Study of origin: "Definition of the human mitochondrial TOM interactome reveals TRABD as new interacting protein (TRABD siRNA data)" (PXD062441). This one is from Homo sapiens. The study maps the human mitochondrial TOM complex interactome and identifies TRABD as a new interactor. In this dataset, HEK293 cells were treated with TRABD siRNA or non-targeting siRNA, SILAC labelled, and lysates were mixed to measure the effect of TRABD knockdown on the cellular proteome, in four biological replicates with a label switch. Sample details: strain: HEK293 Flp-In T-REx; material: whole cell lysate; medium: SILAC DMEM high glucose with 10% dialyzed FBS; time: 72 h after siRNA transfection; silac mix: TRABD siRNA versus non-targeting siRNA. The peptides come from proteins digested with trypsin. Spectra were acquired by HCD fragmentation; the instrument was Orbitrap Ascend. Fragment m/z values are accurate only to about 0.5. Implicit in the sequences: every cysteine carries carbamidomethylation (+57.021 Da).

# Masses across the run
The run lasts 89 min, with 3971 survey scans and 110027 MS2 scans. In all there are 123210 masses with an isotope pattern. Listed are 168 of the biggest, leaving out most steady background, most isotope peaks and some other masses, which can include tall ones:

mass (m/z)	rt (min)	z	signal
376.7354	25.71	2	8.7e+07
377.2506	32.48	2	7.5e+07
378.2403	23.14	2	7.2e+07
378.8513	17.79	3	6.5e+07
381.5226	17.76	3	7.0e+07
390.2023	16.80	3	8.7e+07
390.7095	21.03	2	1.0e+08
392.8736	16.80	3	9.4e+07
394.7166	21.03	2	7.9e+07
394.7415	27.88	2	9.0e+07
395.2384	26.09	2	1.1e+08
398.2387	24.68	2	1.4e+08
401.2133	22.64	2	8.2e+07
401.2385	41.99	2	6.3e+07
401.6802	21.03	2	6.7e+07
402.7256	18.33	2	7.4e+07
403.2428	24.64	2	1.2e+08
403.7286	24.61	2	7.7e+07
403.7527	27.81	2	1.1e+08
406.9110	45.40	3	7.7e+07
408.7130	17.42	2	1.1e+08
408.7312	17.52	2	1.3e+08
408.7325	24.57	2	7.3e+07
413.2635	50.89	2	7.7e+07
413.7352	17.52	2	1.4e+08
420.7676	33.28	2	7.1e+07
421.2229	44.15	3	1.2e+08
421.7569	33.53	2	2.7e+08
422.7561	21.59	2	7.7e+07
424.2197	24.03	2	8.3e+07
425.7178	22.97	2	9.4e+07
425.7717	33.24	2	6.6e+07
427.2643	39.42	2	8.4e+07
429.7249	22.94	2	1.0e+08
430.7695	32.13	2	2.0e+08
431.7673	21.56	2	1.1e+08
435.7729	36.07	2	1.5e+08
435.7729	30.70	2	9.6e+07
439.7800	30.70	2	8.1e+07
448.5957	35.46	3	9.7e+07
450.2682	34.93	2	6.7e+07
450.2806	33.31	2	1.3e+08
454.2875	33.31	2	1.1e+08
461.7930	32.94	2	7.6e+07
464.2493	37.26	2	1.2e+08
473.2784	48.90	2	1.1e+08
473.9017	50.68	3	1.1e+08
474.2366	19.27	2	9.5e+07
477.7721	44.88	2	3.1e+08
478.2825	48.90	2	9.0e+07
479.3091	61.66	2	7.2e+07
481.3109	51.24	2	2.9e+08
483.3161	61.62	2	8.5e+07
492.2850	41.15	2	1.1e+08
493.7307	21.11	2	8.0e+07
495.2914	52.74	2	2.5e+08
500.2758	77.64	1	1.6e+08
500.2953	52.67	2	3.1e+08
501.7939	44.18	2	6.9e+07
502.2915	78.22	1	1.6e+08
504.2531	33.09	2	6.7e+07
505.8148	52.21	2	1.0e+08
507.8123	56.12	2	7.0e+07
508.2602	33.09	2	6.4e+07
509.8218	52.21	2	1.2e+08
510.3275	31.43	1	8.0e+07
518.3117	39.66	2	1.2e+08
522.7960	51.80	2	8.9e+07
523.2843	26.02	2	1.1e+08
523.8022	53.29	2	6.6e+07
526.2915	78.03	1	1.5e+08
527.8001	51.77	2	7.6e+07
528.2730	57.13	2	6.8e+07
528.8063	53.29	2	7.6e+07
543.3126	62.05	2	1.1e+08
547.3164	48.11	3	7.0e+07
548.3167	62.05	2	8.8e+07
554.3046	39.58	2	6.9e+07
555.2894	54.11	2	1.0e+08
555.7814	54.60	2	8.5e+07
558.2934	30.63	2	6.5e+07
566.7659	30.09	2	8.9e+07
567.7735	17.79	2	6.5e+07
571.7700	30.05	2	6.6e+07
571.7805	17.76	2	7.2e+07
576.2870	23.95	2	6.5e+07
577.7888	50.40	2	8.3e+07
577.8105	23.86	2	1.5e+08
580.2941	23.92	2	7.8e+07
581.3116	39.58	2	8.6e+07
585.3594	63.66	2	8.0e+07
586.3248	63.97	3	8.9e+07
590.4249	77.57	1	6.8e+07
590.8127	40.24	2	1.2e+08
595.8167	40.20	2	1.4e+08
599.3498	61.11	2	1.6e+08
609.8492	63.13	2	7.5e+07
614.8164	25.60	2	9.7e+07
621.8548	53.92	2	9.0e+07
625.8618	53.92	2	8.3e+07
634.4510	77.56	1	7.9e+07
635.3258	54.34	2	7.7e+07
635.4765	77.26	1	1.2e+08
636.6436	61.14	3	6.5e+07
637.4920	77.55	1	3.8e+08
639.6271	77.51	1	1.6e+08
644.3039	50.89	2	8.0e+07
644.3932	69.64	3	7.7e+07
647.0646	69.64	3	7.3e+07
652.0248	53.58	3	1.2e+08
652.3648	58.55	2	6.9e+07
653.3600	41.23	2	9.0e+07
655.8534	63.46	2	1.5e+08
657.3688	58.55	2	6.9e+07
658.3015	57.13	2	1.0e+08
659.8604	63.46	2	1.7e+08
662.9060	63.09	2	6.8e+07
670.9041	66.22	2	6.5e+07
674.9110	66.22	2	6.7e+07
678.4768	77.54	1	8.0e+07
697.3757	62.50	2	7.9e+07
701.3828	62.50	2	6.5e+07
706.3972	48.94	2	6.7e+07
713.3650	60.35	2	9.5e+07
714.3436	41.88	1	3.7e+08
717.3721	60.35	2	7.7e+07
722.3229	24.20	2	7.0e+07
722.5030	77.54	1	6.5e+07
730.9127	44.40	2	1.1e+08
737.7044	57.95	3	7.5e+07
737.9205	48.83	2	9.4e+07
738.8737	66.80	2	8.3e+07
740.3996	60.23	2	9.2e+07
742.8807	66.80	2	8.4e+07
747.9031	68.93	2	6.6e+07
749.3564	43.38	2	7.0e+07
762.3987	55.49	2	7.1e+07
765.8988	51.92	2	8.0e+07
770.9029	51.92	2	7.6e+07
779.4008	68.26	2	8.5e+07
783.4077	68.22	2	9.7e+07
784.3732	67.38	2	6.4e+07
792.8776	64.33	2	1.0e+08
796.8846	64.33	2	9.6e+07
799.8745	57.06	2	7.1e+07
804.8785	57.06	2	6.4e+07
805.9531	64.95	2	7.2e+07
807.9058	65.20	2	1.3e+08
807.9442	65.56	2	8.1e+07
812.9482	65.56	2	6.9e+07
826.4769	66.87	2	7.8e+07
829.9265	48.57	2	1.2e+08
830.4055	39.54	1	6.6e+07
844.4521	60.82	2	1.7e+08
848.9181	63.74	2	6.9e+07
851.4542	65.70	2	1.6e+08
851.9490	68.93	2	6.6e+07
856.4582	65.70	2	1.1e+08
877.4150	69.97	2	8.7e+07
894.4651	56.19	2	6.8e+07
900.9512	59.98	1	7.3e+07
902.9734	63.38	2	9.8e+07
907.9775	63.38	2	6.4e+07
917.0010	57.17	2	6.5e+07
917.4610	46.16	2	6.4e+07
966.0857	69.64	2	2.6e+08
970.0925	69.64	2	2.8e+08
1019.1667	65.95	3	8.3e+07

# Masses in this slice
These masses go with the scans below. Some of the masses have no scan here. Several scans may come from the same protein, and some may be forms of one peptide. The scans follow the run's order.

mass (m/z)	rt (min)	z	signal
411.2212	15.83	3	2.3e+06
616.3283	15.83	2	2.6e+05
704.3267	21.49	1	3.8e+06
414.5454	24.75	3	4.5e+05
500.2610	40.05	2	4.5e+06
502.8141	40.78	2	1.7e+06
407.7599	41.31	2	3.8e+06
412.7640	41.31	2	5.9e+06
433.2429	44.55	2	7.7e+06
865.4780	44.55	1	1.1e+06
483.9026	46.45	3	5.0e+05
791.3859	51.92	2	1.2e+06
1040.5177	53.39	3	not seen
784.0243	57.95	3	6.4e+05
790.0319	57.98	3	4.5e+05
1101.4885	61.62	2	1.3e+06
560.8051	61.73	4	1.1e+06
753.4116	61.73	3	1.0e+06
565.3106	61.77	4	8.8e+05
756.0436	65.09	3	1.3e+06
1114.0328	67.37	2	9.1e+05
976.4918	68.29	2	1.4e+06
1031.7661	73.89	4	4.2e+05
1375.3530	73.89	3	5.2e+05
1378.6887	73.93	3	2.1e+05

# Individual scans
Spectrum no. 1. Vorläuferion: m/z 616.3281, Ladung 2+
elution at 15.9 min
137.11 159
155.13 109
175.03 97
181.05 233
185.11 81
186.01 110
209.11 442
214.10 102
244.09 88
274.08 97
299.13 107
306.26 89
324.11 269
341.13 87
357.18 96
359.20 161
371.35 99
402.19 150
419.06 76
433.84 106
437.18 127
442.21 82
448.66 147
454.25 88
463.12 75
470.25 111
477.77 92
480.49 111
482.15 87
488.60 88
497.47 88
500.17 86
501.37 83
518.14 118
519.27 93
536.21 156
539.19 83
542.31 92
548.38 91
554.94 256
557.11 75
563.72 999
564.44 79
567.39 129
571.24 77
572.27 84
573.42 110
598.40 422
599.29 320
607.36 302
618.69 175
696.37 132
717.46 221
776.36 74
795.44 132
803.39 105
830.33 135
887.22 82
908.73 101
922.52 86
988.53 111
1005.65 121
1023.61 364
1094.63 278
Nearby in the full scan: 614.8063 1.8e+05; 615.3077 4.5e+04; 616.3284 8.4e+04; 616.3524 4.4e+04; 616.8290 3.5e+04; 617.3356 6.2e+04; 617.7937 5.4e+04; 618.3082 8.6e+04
Peak annotations:
  155.13 y1 +K(+8)
  696.37 y6
  795.44 y7 +V
  1023.61 y9 +DI
  1094.63 y10 +A
  209.11 b2 +HA
  324.11 b3 +D
  437.18 b4 +I
  536.21 b5 +V
  137.11 y1-H2O
  274.08 y2-H2O
  419.06 b4-H2O
  922.52 b9-H2O
  181.05 a2
  607.36 precursor-H2O²⁺
First choice: HADIVTTTTHK(+8)
ID confidence: firm

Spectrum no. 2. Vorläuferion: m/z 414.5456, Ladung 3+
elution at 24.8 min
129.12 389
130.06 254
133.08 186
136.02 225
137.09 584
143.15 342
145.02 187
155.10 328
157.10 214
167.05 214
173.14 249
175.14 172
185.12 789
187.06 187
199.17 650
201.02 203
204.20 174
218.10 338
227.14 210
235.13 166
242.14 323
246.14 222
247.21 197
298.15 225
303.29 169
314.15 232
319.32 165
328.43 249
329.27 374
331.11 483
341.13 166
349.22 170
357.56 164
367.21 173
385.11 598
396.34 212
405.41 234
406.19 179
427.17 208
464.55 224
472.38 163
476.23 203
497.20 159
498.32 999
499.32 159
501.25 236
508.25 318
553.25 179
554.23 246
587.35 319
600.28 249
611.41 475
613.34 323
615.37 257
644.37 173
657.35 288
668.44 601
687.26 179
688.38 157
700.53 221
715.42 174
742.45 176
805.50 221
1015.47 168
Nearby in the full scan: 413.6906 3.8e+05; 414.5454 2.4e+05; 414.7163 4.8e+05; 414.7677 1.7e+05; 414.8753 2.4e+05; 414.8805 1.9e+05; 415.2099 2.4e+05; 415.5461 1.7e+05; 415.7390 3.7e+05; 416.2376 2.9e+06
Peak annotations:
  155.10 y1 +K(+8)
  242.14 y2 +S
  329.27 y3 +S
  476.23 y4 +F
  613.34 y5 +H
  742.45 y6 +E
  1015.47 y9 +SGE
  508.25 y9²⁺
  227.14 b2 +LI
  314.15 b3 +S
  137.09 y1-H2O
  199.17 a2
First choice: LISGEEHFSSK(+8)
ID confidence: firm

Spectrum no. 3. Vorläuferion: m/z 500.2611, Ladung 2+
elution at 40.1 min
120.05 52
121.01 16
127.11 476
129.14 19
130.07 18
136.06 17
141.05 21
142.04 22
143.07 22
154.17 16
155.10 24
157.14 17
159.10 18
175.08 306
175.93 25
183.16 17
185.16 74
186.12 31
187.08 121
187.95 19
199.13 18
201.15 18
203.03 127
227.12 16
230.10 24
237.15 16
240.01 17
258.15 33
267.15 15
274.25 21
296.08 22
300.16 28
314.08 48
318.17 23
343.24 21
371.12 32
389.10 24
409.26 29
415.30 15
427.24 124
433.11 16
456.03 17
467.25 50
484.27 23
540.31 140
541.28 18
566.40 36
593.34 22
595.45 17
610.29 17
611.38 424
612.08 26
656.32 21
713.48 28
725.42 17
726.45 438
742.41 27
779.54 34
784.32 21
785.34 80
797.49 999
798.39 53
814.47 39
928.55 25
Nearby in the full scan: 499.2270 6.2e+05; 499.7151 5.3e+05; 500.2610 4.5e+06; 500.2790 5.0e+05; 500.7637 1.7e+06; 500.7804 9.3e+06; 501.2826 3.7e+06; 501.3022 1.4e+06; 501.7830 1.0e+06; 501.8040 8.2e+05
Peak annotations:
  314.08 y2 +ER(+10)
  427.24 y3 +L
  540.31 y4 +L
  611.38 y5 +A
  726.45 y6 +D
  797.49 y7 +A
  928.55 y8 +M
  203.03 b2 +AM
  274.25 b3 +A
  389.10 b4 +D
  296.08 y2-H2O
  409.26 y3-H2O
  593.34 y5-H2O
  371.12 b4-H2O
  175.08 a2
  541.28 y4+i
  798.39 y7+i
First choice: AMADALLER(+10)
ID confidence: firm

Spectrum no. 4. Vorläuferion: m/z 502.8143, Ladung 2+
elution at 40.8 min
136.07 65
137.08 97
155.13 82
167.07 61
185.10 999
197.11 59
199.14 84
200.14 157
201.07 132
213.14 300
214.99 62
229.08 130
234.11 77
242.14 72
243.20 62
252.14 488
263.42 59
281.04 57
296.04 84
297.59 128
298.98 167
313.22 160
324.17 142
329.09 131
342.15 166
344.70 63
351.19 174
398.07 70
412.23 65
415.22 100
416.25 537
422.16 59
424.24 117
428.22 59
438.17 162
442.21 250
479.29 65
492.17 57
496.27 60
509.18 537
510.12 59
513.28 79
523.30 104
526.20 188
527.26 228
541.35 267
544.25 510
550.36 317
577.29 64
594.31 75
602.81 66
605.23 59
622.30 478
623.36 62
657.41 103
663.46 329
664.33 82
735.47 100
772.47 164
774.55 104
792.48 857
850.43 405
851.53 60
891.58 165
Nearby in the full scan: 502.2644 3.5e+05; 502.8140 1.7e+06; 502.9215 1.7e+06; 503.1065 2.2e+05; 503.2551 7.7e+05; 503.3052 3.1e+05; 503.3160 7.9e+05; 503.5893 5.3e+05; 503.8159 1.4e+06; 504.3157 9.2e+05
Peak annotations:
  155.13 y1 +K(+8)
  252.14 y2 +P
  351.19 y3 +V
  479.29 y4 +Q
  550.36 y5 +A
  663.46 y6 +I
  792.48 y7 +E
  891.58 y8 +V
  213.14 b2 +LV
  342.15 b3 +E
  526.20 b5 +IA
  850.43 b8 +QVP
  137.08 y1-H2O
  234.11 y2-H2O
  324.17 b3-H2O
  735.47 b7-H2O
  185.10 a2
  664.33 y6+i
  851.53 b8+i
First choice: LVEIAQVPK(+8)
ID confidence: firm

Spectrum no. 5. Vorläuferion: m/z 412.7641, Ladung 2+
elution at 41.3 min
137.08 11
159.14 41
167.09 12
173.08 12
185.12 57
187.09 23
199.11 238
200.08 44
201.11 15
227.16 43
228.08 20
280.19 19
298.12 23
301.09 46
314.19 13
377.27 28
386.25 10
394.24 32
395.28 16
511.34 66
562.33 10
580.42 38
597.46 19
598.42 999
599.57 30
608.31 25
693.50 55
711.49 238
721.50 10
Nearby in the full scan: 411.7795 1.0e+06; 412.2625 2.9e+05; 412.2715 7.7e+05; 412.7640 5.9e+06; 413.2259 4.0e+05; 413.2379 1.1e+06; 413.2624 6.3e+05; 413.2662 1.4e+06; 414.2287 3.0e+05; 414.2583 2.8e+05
Peak annotations:
  185.12 y1 +R(+10)
  298.12 y2 +I
  511.34 y4 +VN
  598.42 y5 +S
  711.49 y6 +L
  227.16 b2 +LL
  394.24 y3-H2O
  580.42 y5-H2O
  693.50 y6-H2O
  199.11 a2
  599.57 y5+i
First choice: LLSVNIR(+10)
ID confidence: firm

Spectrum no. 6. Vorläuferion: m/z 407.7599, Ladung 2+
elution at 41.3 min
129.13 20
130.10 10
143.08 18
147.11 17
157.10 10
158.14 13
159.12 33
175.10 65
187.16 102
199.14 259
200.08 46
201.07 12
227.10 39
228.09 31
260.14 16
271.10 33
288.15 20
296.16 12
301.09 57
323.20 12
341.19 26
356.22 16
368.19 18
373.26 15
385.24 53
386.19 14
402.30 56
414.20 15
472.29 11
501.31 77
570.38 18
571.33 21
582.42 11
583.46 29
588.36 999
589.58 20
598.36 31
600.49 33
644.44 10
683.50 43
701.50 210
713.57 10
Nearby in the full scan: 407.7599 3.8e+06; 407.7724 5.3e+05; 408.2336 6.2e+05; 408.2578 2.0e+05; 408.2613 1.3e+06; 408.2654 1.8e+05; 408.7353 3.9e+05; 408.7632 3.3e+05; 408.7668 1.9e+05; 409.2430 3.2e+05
Against scan 5, this peptide measures about 10.01 Da lighter. The peaks in common include scan 5's b2. Shifted by that mass: that scan's y1 to 175.10, y4 to 501.31, y5 to 588.36, y6 to 701.50.
Peak annotations:
  175.10 y1 +R
  402.30 y3 +NI
  501.31 y4 +V
  588.36 y5 +S
  701.50 y6 +L
  227.10 b2 +LL
  271.10 y2-NH3
  571.33 y5-NH3
  683.50 y6-H2O
  199.14 a2
First choice: LLSVNIR
ID confidence: firm

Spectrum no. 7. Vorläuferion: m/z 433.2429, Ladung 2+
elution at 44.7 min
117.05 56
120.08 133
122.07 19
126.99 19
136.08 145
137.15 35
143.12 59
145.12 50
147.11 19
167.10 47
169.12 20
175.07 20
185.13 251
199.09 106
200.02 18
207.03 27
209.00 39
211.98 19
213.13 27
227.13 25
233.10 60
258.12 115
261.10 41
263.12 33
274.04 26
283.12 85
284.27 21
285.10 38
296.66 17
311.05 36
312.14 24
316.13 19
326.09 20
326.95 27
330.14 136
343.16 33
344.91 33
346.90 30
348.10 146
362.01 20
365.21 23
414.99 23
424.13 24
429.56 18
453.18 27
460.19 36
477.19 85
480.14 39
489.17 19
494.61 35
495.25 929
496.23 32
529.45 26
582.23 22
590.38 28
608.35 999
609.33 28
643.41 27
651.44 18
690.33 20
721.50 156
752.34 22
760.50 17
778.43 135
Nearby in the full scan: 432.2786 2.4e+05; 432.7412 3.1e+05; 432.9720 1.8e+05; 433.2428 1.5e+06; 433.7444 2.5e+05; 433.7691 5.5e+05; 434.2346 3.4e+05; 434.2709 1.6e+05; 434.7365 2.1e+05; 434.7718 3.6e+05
Peak annotations:
  185.13 y1 +R(+10)
  348.10 y2 +Y
  495.25 y3 +F
  608.35 y4 +I
  721.50 y5 +L
  778.43 y6 +G
  145.12 b2 +SG
  258.12 b3 +L
  167.10 y1-H2O
  330.14 y2-H2O
  477.19 y3-H2O
  117.05 a2
  120.08 F immonium
  136.08 Y immonium
  496.23 y3+i
  609.33 y4+i
First choice: SGLIFYR(+10)
ID confidence: firm

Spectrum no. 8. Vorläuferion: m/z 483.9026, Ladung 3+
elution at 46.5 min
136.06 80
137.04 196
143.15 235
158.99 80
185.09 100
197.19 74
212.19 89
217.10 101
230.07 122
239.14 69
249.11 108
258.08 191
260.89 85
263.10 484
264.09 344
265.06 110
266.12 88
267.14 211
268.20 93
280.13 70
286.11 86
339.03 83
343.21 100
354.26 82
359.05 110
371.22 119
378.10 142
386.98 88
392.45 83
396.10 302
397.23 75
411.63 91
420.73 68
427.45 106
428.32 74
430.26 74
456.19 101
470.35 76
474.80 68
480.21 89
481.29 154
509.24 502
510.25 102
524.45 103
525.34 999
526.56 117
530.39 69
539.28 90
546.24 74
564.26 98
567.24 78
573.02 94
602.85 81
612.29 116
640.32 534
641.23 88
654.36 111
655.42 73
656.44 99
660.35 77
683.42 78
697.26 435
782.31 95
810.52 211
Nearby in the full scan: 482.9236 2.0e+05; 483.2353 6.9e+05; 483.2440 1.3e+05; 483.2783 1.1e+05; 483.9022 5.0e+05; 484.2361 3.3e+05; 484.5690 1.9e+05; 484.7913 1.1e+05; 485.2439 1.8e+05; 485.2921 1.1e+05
Peak annotations:
  268.20 y2 +LK(+8)
  525.34 y4 +PC
  263.10 y4²⁺
  697.26 y6 +GD
  267.14 b2 +HE
  396.10 b3 +E
  509.24 b4 +L
  249.11 b2-H2O
  239.14 a2
  481.29 a4
  612.29 a5
  640.32 y5 or b5
  810.52 y7 or b7
  397.23 b3+i
  510.25 b4+i
First choice: HEELMLGDPCLK(+8)
ID confidence: firm

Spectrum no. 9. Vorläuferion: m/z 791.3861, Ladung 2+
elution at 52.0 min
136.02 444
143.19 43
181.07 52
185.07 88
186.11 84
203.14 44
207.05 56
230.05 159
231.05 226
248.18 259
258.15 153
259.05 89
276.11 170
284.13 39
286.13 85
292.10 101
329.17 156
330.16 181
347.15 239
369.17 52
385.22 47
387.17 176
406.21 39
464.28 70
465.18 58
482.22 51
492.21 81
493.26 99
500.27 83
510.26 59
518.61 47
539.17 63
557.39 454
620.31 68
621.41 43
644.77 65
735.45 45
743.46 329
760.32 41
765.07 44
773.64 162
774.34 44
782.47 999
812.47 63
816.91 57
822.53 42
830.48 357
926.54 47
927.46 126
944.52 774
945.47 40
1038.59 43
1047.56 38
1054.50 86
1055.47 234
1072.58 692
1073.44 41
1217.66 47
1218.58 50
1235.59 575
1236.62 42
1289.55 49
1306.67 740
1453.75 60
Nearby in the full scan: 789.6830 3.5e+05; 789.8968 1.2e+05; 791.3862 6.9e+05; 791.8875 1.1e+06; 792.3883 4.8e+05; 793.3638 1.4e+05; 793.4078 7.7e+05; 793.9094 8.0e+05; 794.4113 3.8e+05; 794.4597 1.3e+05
Peak annotations:
  185.07 y1 +R(+10)
  286.13 y2 +T
  387.17 y3 +T
  500.27 y4 +L
  557.39 y5 +G
  743.46 y6 +W
  830.48 y7 +S
  944.52 y8 +N
  1072.58 y9 +Q
  1235.59 y10 +Y
  1306.67 y11 +A
  1453.75 y12 +F
  276.11 b2 +QF
  347.15 b3 +A
  510.26 b4 +Y
  369.17 y3-H2O
  812.47 y7-H2O
  926.54 y8-H2O
  927.46 y8-NH3
  1055.47 y9-NH3
  1217.66 y10-H2O
  1218.58 y10-NH3
  1289.55 y11-NH3
  258.15 b2-H2O
  329.17 b3-H2O
  330.16 b3-NH3
  492.21 b4-H2O
  493.26 b4-NH3
  620.31 b5-H2O
  735.45 b6-NH3
  248.18 a2
  482.22 a4
  1054.50 a9 or y9-H2O
  782.47 precursor-H2O²⁺
  136.02 Y immonium
  945.47 y8+i
  1073.44 y9+i
  1236.62 y10+i
First choice: QFAYQNSWGLTTR(+10)
ID confidence: firm

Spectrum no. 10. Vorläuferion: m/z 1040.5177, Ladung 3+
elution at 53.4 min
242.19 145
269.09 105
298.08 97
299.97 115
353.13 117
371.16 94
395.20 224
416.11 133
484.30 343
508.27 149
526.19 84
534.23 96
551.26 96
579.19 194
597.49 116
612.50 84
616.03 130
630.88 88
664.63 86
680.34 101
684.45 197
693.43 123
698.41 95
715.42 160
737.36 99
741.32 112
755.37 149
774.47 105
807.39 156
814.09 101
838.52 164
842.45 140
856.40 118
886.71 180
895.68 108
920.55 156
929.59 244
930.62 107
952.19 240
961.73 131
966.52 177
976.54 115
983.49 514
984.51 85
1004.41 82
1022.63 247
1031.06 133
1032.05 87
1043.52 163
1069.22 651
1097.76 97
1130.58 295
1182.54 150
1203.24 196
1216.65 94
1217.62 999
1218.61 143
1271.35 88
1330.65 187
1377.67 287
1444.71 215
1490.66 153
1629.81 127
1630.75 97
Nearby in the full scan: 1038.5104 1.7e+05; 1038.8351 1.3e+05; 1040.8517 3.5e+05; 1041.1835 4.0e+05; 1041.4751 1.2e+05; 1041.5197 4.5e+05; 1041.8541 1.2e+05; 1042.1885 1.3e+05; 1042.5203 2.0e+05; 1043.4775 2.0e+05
Peak annotations:
  242.19 y2 +SK(+8)
  371.16 y3 +E
  484.30 y4 +L
  597.49 y5 +I
  684.45 y6 +S
  755.37 y7 +A
  842.45 y8 +S
  929.59 y9 +S
  1043.52 y10 +N
  1130.58 y11 +S
  1217.62 y12 +S
  1330.65 y13 +I
  1444.71 y14 +N
  1629.81 y16 +GQ
  1069.22 y21²⁺
  1203.24 y24²⁺ +PGN
  1271.35 y25²⁺ +K(+8)
  416.11 b4
  579.19 b5 +Y
  715.42 b6 +K(+8)
  983.49 b9 +PGN
  1377.67 b13
  1490.66 b14 +I
  774.47 b15²⁺ +G
  838.52 b16²⁺ +Q
  895.68 b17²⁺ +N
  952.19 b18²⁺ +I
  269.09 b3-H2O
  698.41 b6-NH3
  966.52 b9-NH3
  551.26 a5
  930.62 y9+i
  984.51 b9+i
  1630.75 y16+i
First choice: TGQEYK(+8)PGNPPAEIGQNISSNSSASILESK(+8)
ID confidence: firm

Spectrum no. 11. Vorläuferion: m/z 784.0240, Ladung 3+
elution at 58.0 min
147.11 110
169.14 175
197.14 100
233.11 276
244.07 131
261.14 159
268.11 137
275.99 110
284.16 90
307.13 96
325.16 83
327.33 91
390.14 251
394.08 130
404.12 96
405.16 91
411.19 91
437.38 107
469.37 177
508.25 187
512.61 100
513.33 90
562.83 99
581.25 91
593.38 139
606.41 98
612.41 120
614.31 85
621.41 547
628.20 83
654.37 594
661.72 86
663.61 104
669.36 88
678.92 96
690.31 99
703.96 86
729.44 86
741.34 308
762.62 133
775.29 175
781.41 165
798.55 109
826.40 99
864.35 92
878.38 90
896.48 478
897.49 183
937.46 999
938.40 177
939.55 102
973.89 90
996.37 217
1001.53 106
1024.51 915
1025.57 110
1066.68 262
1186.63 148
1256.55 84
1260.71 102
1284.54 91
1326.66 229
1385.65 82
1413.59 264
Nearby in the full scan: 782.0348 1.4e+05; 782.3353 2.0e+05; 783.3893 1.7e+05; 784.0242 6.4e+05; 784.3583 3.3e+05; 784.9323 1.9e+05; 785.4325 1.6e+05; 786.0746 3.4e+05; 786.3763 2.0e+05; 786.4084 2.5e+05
Peak annotations:
  147.11 y1 +K
  307.13 y2 +C
  394.08 y3 +S
  654.37 y5 +PY
  741.34 y6 +S
  937.46 y8 +PV
  469.37 y8²⁺
  1326.66 y11 +PYE
  508.25 b4
  621.41 b5 +I
  781.41 b6 +C
  896.48 b7 +D
  1024.51 b8 +Q
  1284.54 b10 +PY
  1413.59 b11 +E
  606.41 y10-H2O²⁺
  197.14 b2-NH3
  878.38 b7-H2O
  593.38 a5
  938.40 y8+i
  1025.57 b8+i
First choice: RGFFICDQPYEPVSPYSCK
ID confidence: firm

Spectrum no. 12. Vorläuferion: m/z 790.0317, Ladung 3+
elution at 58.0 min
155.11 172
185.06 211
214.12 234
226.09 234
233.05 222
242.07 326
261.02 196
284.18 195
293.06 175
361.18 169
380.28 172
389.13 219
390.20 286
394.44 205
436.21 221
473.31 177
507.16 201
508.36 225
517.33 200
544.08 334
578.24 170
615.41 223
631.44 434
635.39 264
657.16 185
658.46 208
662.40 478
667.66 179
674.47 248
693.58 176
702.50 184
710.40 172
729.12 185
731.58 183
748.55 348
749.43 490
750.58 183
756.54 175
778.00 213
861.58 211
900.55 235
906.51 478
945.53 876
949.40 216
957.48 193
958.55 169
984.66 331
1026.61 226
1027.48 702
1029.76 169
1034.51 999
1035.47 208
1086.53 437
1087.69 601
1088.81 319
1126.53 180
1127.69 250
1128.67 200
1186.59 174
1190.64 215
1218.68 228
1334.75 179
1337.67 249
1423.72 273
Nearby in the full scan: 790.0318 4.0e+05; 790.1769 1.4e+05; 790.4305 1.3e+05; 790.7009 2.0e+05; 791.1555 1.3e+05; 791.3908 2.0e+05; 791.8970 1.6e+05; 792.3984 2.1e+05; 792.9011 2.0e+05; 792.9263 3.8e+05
Peak annotations:
  155.11 y1 +K(+8)
  662.40 y5
  749.43 y6 +S
  945.53 y8 +PV
  473.31 y8²⁺
  1334.75 y11 +PYE
  631.44 b5
  906.51 b7 +CD
  1034.51 b8 +Q
  1423.72 b11 +PYE
  1027.48 b17²⁺
  750.58 y6+i
  1035.47 b8+i
First choice: R(+10)GFFICDQPYEPVSPYSCK(+8)
ID confidence: good

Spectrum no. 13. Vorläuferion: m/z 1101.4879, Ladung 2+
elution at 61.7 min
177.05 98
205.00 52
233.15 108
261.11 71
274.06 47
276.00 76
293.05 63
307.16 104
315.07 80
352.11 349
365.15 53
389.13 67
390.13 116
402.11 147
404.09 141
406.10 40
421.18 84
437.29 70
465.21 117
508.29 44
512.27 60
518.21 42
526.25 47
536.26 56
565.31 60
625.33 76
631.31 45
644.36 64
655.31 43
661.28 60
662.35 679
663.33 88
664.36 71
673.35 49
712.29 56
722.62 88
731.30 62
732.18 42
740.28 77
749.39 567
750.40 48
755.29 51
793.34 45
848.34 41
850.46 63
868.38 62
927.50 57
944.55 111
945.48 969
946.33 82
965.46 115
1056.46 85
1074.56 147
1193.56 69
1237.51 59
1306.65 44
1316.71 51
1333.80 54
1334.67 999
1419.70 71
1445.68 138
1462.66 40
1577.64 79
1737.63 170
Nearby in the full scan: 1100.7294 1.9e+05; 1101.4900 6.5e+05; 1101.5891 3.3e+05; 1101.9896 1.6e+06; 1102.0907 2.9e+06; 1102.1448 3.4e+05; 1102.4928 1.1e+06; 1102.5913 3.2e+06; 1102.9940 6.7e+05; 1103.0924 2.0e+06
Compared with scan 12, this peptide measures about 166.11 Da lighter. Recurring here: that scan's y5, y6, y8 and y11. Moved by the same mass: scan 12's b5 to 465.21 (b4 here), b7 to 740.28 (b6 here), b8 to 868.38 (b7 here).
Peak annotations:
  315.07 y2 +CK(+8)
  402.11 y3 +S
  565.31 y4 +Y
  662.35 y5 +P
  749.39 y6 +S
  848.34 y7 +V
  945.48 y8 +P
  1074.56 y9 +E
  1237.51 y10 +Y
  1334.67 y11 +P
  1462.66 y12 +Q
  1577.64 y13 +D
  1737.63 y14 +C
  205.00 b2 +GF
  352.11 b3 +F
  465.21 b4 +I
  625.33 b5 +C
  740.28 b6 +D
  868.38 b7 +Q
  965.46 b8 +P
  644.36 y5-H2O
  731.30 y6-H2O
  927.50 y8-H2O
  1056.46 y9-H2O
  1316.71 y11-H2O
  1445.68 y12-NH3
  850.46 b7-H2O
  177.05 a2
  437.29 a4
  712.29 a6
  663.33 y5+i
  750.40 y6+i
  946.33 y8+i
First choice: GFFICDQPYEPVSPYSCK(+8)
ID confidence: firm

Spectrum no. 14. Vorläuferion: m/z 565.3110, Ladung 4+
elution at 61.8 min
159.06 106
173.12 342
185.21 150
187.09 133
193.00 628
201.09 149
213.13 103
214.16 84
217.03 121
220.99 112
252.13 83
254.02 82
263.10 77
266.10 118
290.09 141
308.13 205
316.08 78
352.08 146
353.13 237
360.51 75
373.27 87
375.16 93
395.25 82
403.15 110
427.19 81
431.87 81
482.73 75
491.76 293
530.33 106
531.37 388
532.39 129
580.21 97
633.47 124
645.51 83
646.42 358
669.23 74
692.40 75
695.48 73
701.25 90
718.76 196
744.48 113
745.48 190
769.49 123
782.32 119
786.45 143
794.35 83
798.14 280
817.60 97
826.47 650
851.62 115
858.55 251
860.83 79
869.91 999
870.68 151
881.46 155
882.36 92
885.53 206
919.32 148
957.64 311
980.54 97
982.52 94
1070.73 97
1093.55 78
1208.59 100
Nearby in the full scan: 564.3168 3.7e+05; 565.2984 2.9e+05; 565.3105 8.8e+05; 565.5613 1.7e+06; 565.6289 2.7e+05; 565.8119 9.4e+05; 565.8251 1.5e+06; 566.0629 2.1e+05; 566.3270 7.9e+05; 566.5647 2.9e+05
Peak annotations:
  252.13 y2 +PK(+8)
  531.37 y4 +LR(+10)
  646.42 y5 +D
  745.48 y6 +V
  373.27 y6²⁺
  858.55 y7 +L
  957.64 y8 +V
  1070.73 y9 +L
  769.49 y13²⁺
  826.47 y15²⁺ +GG
  869.91 y16²⁺ +S
  220.99 b2 +GY
  308.13 b3 +S
  817.60 y15-H2O²⁺
  290.09 b3-H2O
  403.15 b4-H2O
  193.00 a2
  798.14 y14²⁺ or b16-H2O²⁺
  532.39 y4+i
First choice: GYSLVSGGTDNHLVLVDLR(+10)PK(+8)
ID confidence: firm

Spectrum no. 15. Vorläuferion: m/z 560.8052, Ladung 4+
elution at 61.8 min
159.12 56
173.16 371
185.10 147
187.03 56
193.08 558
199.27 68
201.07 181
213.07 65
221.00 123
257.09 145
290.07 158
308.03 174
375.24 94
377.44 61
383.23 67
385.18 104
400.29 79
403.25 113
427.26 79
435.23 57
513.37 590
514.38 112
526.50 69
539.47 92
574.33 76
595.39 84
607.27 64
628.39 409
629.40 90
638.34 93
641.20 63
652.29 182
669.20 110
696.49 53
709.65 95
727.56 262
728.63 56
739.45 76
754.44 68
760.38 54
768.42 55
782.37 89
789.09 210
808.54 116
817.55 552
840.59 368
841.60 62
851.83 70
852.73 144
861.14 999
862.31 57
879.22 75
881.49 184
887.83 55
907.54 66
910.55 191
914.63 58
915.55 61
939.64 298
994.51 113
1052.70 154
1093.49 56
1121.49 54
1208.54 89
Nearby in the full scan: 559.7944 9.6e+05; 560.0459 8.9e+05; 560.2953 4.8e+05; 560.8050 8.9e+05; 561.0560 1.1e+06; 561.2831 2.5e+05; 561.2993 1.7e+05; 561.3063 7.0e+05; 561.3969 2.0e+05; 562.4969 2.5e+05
Relative to scan 14, the neutral mass is about 18.02 Da lighter. The peaks in common include scan 14's b2 and b3. Shifted by that mass: that scan's y4 to 513.37, y5 to 628.39, y6 to 727.56, y7 to 840.59, y8 to 939.64.
Peak annotations:
  400.29 y3 +RPK
  513.37 y4 +L
  628.39 y5 +D
  727.56 y6 +V
  840.59 y7 +L
  939.64 y8 +V
  1052.70 y9 +L
  595.39 y10²⁺ +H
  652.29 y11²⁺ +N
  760.38 y13²⁺ +TD
  789.09 y14²⁺ +G
  817.55 y15²⁺ +G
  861.14 y16²⁺ +S
  910.55 y17²⁺ +V
  221.00 b2 +GY
  308.03 b3 +S
  607.27 b6 +LVS
  383.23 y3-NH3
  808.54 y15-H2O²⁺
  290.07 b3-H2O
  403.25 b4-H2O
  193.08 a2
  514.38 y4+i
  629.40 y5+i
  728.63 y6+i
  841.60 y7+i
First choice: GYSLVSGGTDNHLVLVDLRPK
ID confidence: firm

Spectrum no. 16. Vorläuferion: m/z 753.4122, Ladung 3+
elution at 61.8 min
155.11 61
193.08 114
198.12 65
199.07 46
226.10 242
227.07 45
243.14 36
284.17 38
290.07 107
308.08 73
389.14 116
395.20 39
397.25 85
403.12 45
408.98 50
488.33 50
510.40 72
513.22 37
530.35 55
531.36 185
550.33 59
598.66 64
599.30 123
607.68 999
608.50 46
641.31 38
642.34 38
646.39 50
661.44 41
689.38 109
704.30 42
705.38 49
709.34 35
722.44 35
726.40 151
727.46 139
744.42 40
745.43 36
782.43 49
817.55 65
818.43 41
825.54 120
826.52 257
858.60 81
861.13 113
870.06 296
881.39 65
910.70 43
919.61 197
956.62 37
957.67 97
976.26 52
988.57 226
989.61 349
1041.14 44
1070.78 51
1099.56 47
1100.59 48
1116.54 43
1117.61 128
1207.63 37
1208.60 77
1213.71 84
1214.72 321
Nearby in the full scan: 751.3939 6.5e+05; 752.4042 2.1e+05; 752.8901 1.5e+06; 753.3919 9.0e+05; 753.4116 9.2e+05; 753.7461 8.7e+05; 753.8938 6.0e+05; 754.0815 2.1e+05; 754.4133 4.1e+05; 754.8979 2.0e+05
The same neutral mass as scan 14, at another charge and at about the same time. Recurring here: that scan's b3, y4, y7, y8, y9, y15²⁺ and y16²⁺.
Peak annotations:
  155.11 y1 +K(+8)
  531.36 y4 +LR(+10)P
  858.60 y7 +LVD
  957.67 y8 +V
  1070.78 y9 +L
  661.44 y11²⁺ +NH
  826.52 y15²⁺
  870.06 y16²⁺ +S
  919.61 y17²⁺ +V
  976.26 y18²⁺ +L
  308.08 b3 +GYS
  861.13 y16-H2O²⁺
  290.07 b3-H2O
  193.08 a2
  607.68 y17-H2O³⁺ or b6
First choice: GYSLVSGGTDNHLVLVDLR(+10)PK(+8)
ID confidence: firm

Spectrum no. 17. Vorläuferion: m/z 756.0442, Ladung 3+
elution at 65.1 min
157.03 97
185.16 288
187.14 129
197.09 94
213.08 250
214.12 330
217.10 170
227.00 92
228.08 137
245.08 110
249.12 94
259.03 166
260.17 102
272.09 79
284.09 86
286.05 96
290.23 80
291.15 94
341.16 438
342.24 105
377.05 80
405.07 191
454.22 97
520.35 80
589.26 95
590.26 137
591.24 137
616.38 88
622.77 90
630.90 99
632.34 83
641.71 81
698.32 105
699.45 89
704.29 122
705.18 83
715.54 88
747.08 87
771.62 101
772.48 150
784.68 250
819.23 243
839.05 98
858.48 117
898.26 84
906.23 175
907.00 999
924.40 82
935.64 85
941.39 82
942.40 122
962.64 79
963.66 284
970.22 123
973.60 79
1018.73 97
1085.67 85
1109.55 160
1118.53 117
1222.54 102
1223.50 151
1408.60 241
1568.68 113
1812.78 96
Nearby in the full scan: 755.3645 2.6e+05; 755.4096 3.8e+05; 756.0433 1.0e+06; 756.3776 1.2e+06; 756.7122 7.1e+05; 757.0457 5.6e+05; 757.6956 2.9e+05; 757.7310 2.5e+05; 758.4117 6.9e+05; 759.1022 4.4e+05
Peak annotations:
  291.15 y2 +K(+8)K(+8)
  590.26 y4 +WI
  1109.55 y8
  1222.54 y9 +I
  1408.60 y11 +GE
  1568.68 y12 +C
  784.68 y12²⁺
  1812.78 y14 +PF
  907.00 y14²⁺
  963.66 y15²⁺ +I
  213.08 b2 +IV
  341.16 b3 +Q
  454.22 b4 +I
  698.32 b6 +PF
  839.05 b14²⁺
  772.48 b13-H2O²⁺
  185.16 a2
  858.48 y13²⁺ or b7
First choice: IVQIPFCGEIDCEDWIK(+8)K(+8)
ID confidence: firm

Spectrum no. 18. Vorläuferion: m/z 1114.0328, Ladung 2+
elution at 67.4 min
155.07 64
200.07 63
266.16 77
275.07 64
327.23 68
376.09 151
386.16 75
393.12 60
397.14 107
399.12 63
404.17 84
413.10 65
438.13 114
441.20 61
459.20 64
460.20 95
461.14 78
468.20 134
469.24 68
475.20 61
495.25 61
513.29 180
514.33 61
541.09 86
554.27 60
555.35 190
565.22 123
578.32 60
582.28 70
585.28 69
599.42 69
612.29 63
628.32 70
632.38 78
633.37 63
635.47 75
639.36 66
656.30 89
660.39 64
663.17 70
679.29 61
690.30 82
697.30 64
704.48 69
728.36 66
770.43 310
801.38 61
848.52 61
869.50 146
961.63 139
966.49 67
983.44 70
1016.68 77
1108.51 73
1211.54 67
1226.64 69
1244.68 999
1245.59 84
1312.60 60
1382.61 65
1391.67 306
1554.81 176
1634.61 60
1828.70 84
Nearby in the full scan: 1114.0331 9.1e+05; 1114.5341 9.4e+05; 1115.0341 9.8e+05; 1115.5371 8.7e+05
Peak annotations:
  155.07 y1 +K(+8)
  397.14 y3 +LE
  468.20 y4 +A
  555.35 y5 +S
  770.43 y7 +SQ
  869.50 y8 +V
  1016.68 y9 +F
  1244.68 y11 +PM
  1391.67 y12 +F
  1554.81 y13 +Y
  1828.70 y15 +NC
  399.12 b4
  513.29 b5 +N
  983.44 b8 +CYF
  1211.54 b10 +PM
  266.16 y2-H2O
  565.22 y10-H2O²⁺
  1226.64 y11-H2O
  495.25 b5-H2O
  656.30 b6-NH3
  966.49 b8-NH3
  514.33 b5+i
  1245.59 y11+i
First choice: LGVENCYFPMFVSQSALEK(+8)
ID confidence: firm

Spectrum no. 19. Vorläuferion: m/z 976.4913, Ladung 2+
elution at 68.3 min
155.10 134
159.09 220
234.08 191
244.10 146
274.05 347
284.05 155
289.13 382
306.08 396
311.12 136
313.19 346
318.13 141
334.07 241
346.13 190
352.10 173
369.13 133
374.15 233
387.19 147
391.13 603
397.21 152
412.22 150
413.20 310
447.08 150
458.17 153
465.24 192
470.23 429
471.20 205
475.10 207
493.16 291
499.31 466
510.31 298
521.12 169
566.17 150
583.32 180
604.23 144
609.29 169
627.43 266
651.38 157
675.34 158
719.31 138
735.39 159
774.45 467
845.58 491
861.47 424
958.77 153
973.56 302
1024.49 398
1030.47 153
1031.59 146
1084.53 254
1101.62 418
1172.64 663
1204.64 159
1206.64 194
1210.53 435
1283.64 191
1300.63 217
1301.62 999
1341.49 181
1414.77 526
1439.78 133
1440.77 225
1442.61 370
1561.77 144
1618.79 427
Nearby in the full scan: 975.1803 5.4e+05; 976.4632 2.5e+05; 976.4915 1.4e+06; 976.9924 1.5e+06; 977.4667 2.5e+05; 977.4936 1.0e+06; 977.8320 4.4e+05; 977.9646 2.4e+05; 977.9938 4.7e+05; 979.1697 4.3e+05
Peak annotations:
  155.10 y1 +K(+8)
  313.19 y3 +GT
  412.22 y4 +V
  499.31 y5 +S
  627.43 y6 +Q
  774.45 y7 +F
  845.58 y8 +A
  973.56 y9 +Q
  1101.62 y10 +Q
  1172.64 y11 +A
  1301.62 y12 +E
  1414.77 y13 +L
  1561.77 y14 +F
  1618.79 y15 +G
  334.07 b2 +WF
  391.13 b3 +G
  651.38 b5 +FL
  609.29 y6-H2O
  1084.53 y10-NH3
  1283.64 y12-H2O
  374.15 b3-NH3
  306.08 a2
  510.31 a4
First choice: WFGFLEAQQAFQSVGTK(+8)
ID confidence: firm

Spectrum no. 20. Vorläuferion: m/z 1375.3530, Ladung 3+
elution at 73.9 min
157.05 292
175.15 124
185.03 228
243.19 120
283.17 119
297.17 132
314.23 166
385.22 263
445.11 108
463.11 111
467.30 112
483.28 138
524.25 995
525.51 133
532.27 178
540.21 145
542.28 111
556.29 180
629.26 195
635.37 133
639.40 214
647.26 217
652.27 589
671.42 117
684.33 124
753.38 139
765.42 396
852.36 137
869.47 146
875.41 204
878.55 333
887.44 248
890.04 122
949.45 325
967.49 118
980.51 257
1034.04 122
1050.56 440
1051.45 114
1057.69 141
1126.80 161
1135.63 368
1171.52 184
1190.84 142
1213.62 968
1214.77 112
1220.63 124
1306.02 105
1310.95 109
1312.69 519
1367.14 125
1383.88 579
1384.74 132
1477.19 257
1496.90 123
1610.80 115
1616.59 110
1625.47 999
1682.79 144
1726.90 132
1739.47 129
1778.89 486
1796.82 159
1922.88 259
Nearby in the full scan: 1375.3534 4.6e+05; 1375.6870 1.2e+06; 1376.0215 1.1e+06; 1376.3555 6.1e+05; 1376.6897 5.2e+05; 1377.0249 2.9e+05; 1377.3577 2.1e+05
Peak annotations:
  175.15 y1 +R
  524.25 y4 +PHD
  652.27 y5 +Q
  765.42 y6 +L
  878.55 y7 +L
  949.45 y8 +A
  1050.56 y9 +T
  1213.62 y10 +Y
  1312.69 y11 +V
  1383.88 y12 +A
  1496.90 y13 +L
  1610.80 y14 +N
  1778.89 y16 +PA
  890.04 y16²⁺
  1922.88 y18 +GS
  1135.63 y21²⁺ +PYS
  1477.19 y27²⁺
  1625.47 y30²⁺ +PAQ
  1682.79 y31²⁺ +D
  1739.47 y32²⁺ +L
  1796.82 y33²⁺ +D
  185.03 b2 +AL
  314.23 b3 +E
  385.22 b4 +A
  532.27 b5 +F
  647.26 b6 +D
  875.41 b8 +LD
  1171.52 b11 +PAQ
  1726.90 b16
  635.37 y5-NH3
  1126.80 y21-H2O²⁺
  1190.84 y22-H2O²⁺
  629.26 b6-H2O
  157.05 y1-H2O or a2
  1051.45 y9+i
  1214.77 y10+i
  1384.74 y12+i
First choice: ALEAFDLDPAQWGVNVQPYSGSPANLAVYTALLQPHDR
ID confidence: firm

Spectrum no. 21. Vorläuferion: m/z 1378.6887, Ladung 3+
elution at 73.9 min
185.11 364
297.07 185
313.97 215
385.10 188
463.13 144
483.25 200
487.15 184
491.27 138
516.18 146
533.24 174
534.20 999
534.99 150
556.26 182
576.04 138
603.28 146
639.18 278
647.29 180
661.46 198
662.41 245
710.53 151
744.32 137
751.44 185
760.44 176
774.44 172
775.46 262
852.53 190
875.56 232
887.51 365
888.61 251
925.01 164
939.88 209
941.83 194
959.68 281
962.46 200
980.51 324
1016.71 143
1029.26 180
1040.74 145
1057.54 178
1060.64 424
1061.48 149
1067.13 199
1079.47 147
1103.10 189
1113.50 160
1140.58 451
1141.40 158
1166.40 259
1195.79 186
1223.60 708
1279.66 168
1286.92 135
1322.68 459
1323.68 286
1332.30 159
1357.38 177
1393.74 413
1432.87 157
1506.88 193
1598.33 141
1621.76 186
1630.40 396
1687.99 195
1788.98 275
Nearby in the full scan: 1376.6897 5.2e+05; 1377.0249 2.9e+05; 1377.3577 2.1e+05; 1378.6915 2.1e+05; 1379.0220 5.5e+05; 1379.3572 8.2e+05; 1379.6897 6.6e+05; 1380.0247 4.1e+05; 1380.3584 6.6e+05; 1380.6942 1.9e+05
Relative to scan 20, the neutral mass is about 10.01 Da heavier. Recurring here: that scan's b3, b4, b6 and b8. Moved by the same mass: that scan's y4 to 534.20, y5 to 662.41, y6 to 775.46, y8 to 959.68, y9 to 1060.64.
Peak annotations:
  534.20 y4
  662.41 y5 +Q
  775.46 y6 +L
  959.68 y8 +AL
  1060.64 y9 +T
  1223.60 y10 +Y
  1322.68 y11 +V
  1393.74 y12 +A
  1506.88 y13 +L
  1788.98 y16 +PAN
  1140.58 y21²⁺
  1630.40 y30²⁺
  1687.99 y31²⁺ +D
  313.97 b3 +ALE
  385.10 b4 +A
  647.29 b6 +FD
  760.44 b7 +L
  875.56 b8 +D
  516.18 y4-H2O
  185.11 y1 or b2
  1195.79 y22-H2O²⁺ or y33-H2O³⁺
  1061.48 y9+i
  1323.68 y11+i
First choice: ALEAFDLDPAQWGVNVQPYSGSPANLAVYTALLQPHDR(+10)
ID confidence: firm

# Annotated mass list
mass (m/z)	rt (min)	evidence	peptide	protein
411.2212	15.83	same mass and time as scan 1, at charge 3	HADIVTTTTHK(+8)	SHMT2
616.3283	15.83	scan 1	HADIVTTTTHK(+8)	SHMT2
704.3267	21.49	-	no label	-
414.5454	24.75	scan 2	LISGEEHFSSK(+8)	DCUN1D5
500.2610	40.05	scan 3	AMADALLER(+10)	SHMT2
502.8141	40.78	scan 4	LVEIAQVPK(+8)	UGP2
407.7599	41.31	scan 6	LLSVNIR	EPRS1
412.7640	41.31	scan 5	LLSVNIR(+10)	EPRS1
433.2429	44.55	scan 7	SGLIFYR(+10)	SHMT2
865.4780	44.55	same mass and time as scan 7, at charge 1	SGLIFYR(+10)	SHMT2
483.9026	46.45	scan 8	HEELMLGDPCLK(+8)	EPRS1
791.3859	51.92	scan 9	QFAYQNSWGLTTR(+10)	EPRS1
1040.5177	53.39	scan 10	TGQEYK(+8)PGNPPAEIGQNISSNSSASILESK(+8)	EPRS1
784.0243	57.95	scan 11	RGFFICDQPYEPVSPYSCK	EPRS1
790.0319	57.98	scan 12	R(+10)GFFICDQPYEPVSPYSCK(+8)	EPRS1
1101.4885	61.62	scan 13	GFFICDQPYEPVSPYSCK(+8)	EPRS1
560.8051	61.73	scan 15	GYSLVSGGTDNHLVLVDLRPK	SHMT2
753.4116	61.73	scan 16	GYSLVSGGTDNHLVLVDLR(+10)PK(+8)	SHMT2
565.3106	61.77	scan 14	GYSLVSGGTDNHLVLVDLR(+10)PK(+8)	SHMT2
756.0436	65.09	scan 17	IVQIPFCGEIDCEDWIK(+8)K(+8)	EPRS1
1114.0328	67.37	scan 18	LGVENCYFPMFVSQSALEK(+8)	EPRS1
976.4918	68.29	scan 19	WFGFLEAQQAFQSVGTK(+8)	EPRS1
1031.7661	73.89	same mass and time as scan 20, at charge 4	ALEAFDLDPAQWGVNVQPYSGSPANLAVYTALLQPHDR	SHMT2
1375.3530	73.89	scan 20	ALEAFDLDPAQWGVNVQPYSGSPANLAVYTALLQPHDR	SHMT2
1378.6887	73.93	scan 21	ALEAFDLDPAQWGVNVQPYSGSPANLAVYTALLQPHDR(+10)	SHMT2

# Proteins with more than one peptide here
- Scans 1, 3, 7, 14, 15, 16, 20 and 21: 5 peptides of Serine hydroxymethyltransferase, mitochondrial (SHMT2, P34897). These scans cover residues 123-160, 270-280, 287-293 and 360-389 of its 504 residues.
- Scans 5, 6, 8, 9, 10, 11, 12, 13, 17, 18 and 19: 9 peptides of Bifunctional glutamate/proline--tRNA ligase (EPRS1, P07814). These scans cover residues 150-166, 651-662, 675-693, 795-824, 1071-1089, 1266-1278, 1334-1340 and 1442-1459 of its 1512 residues.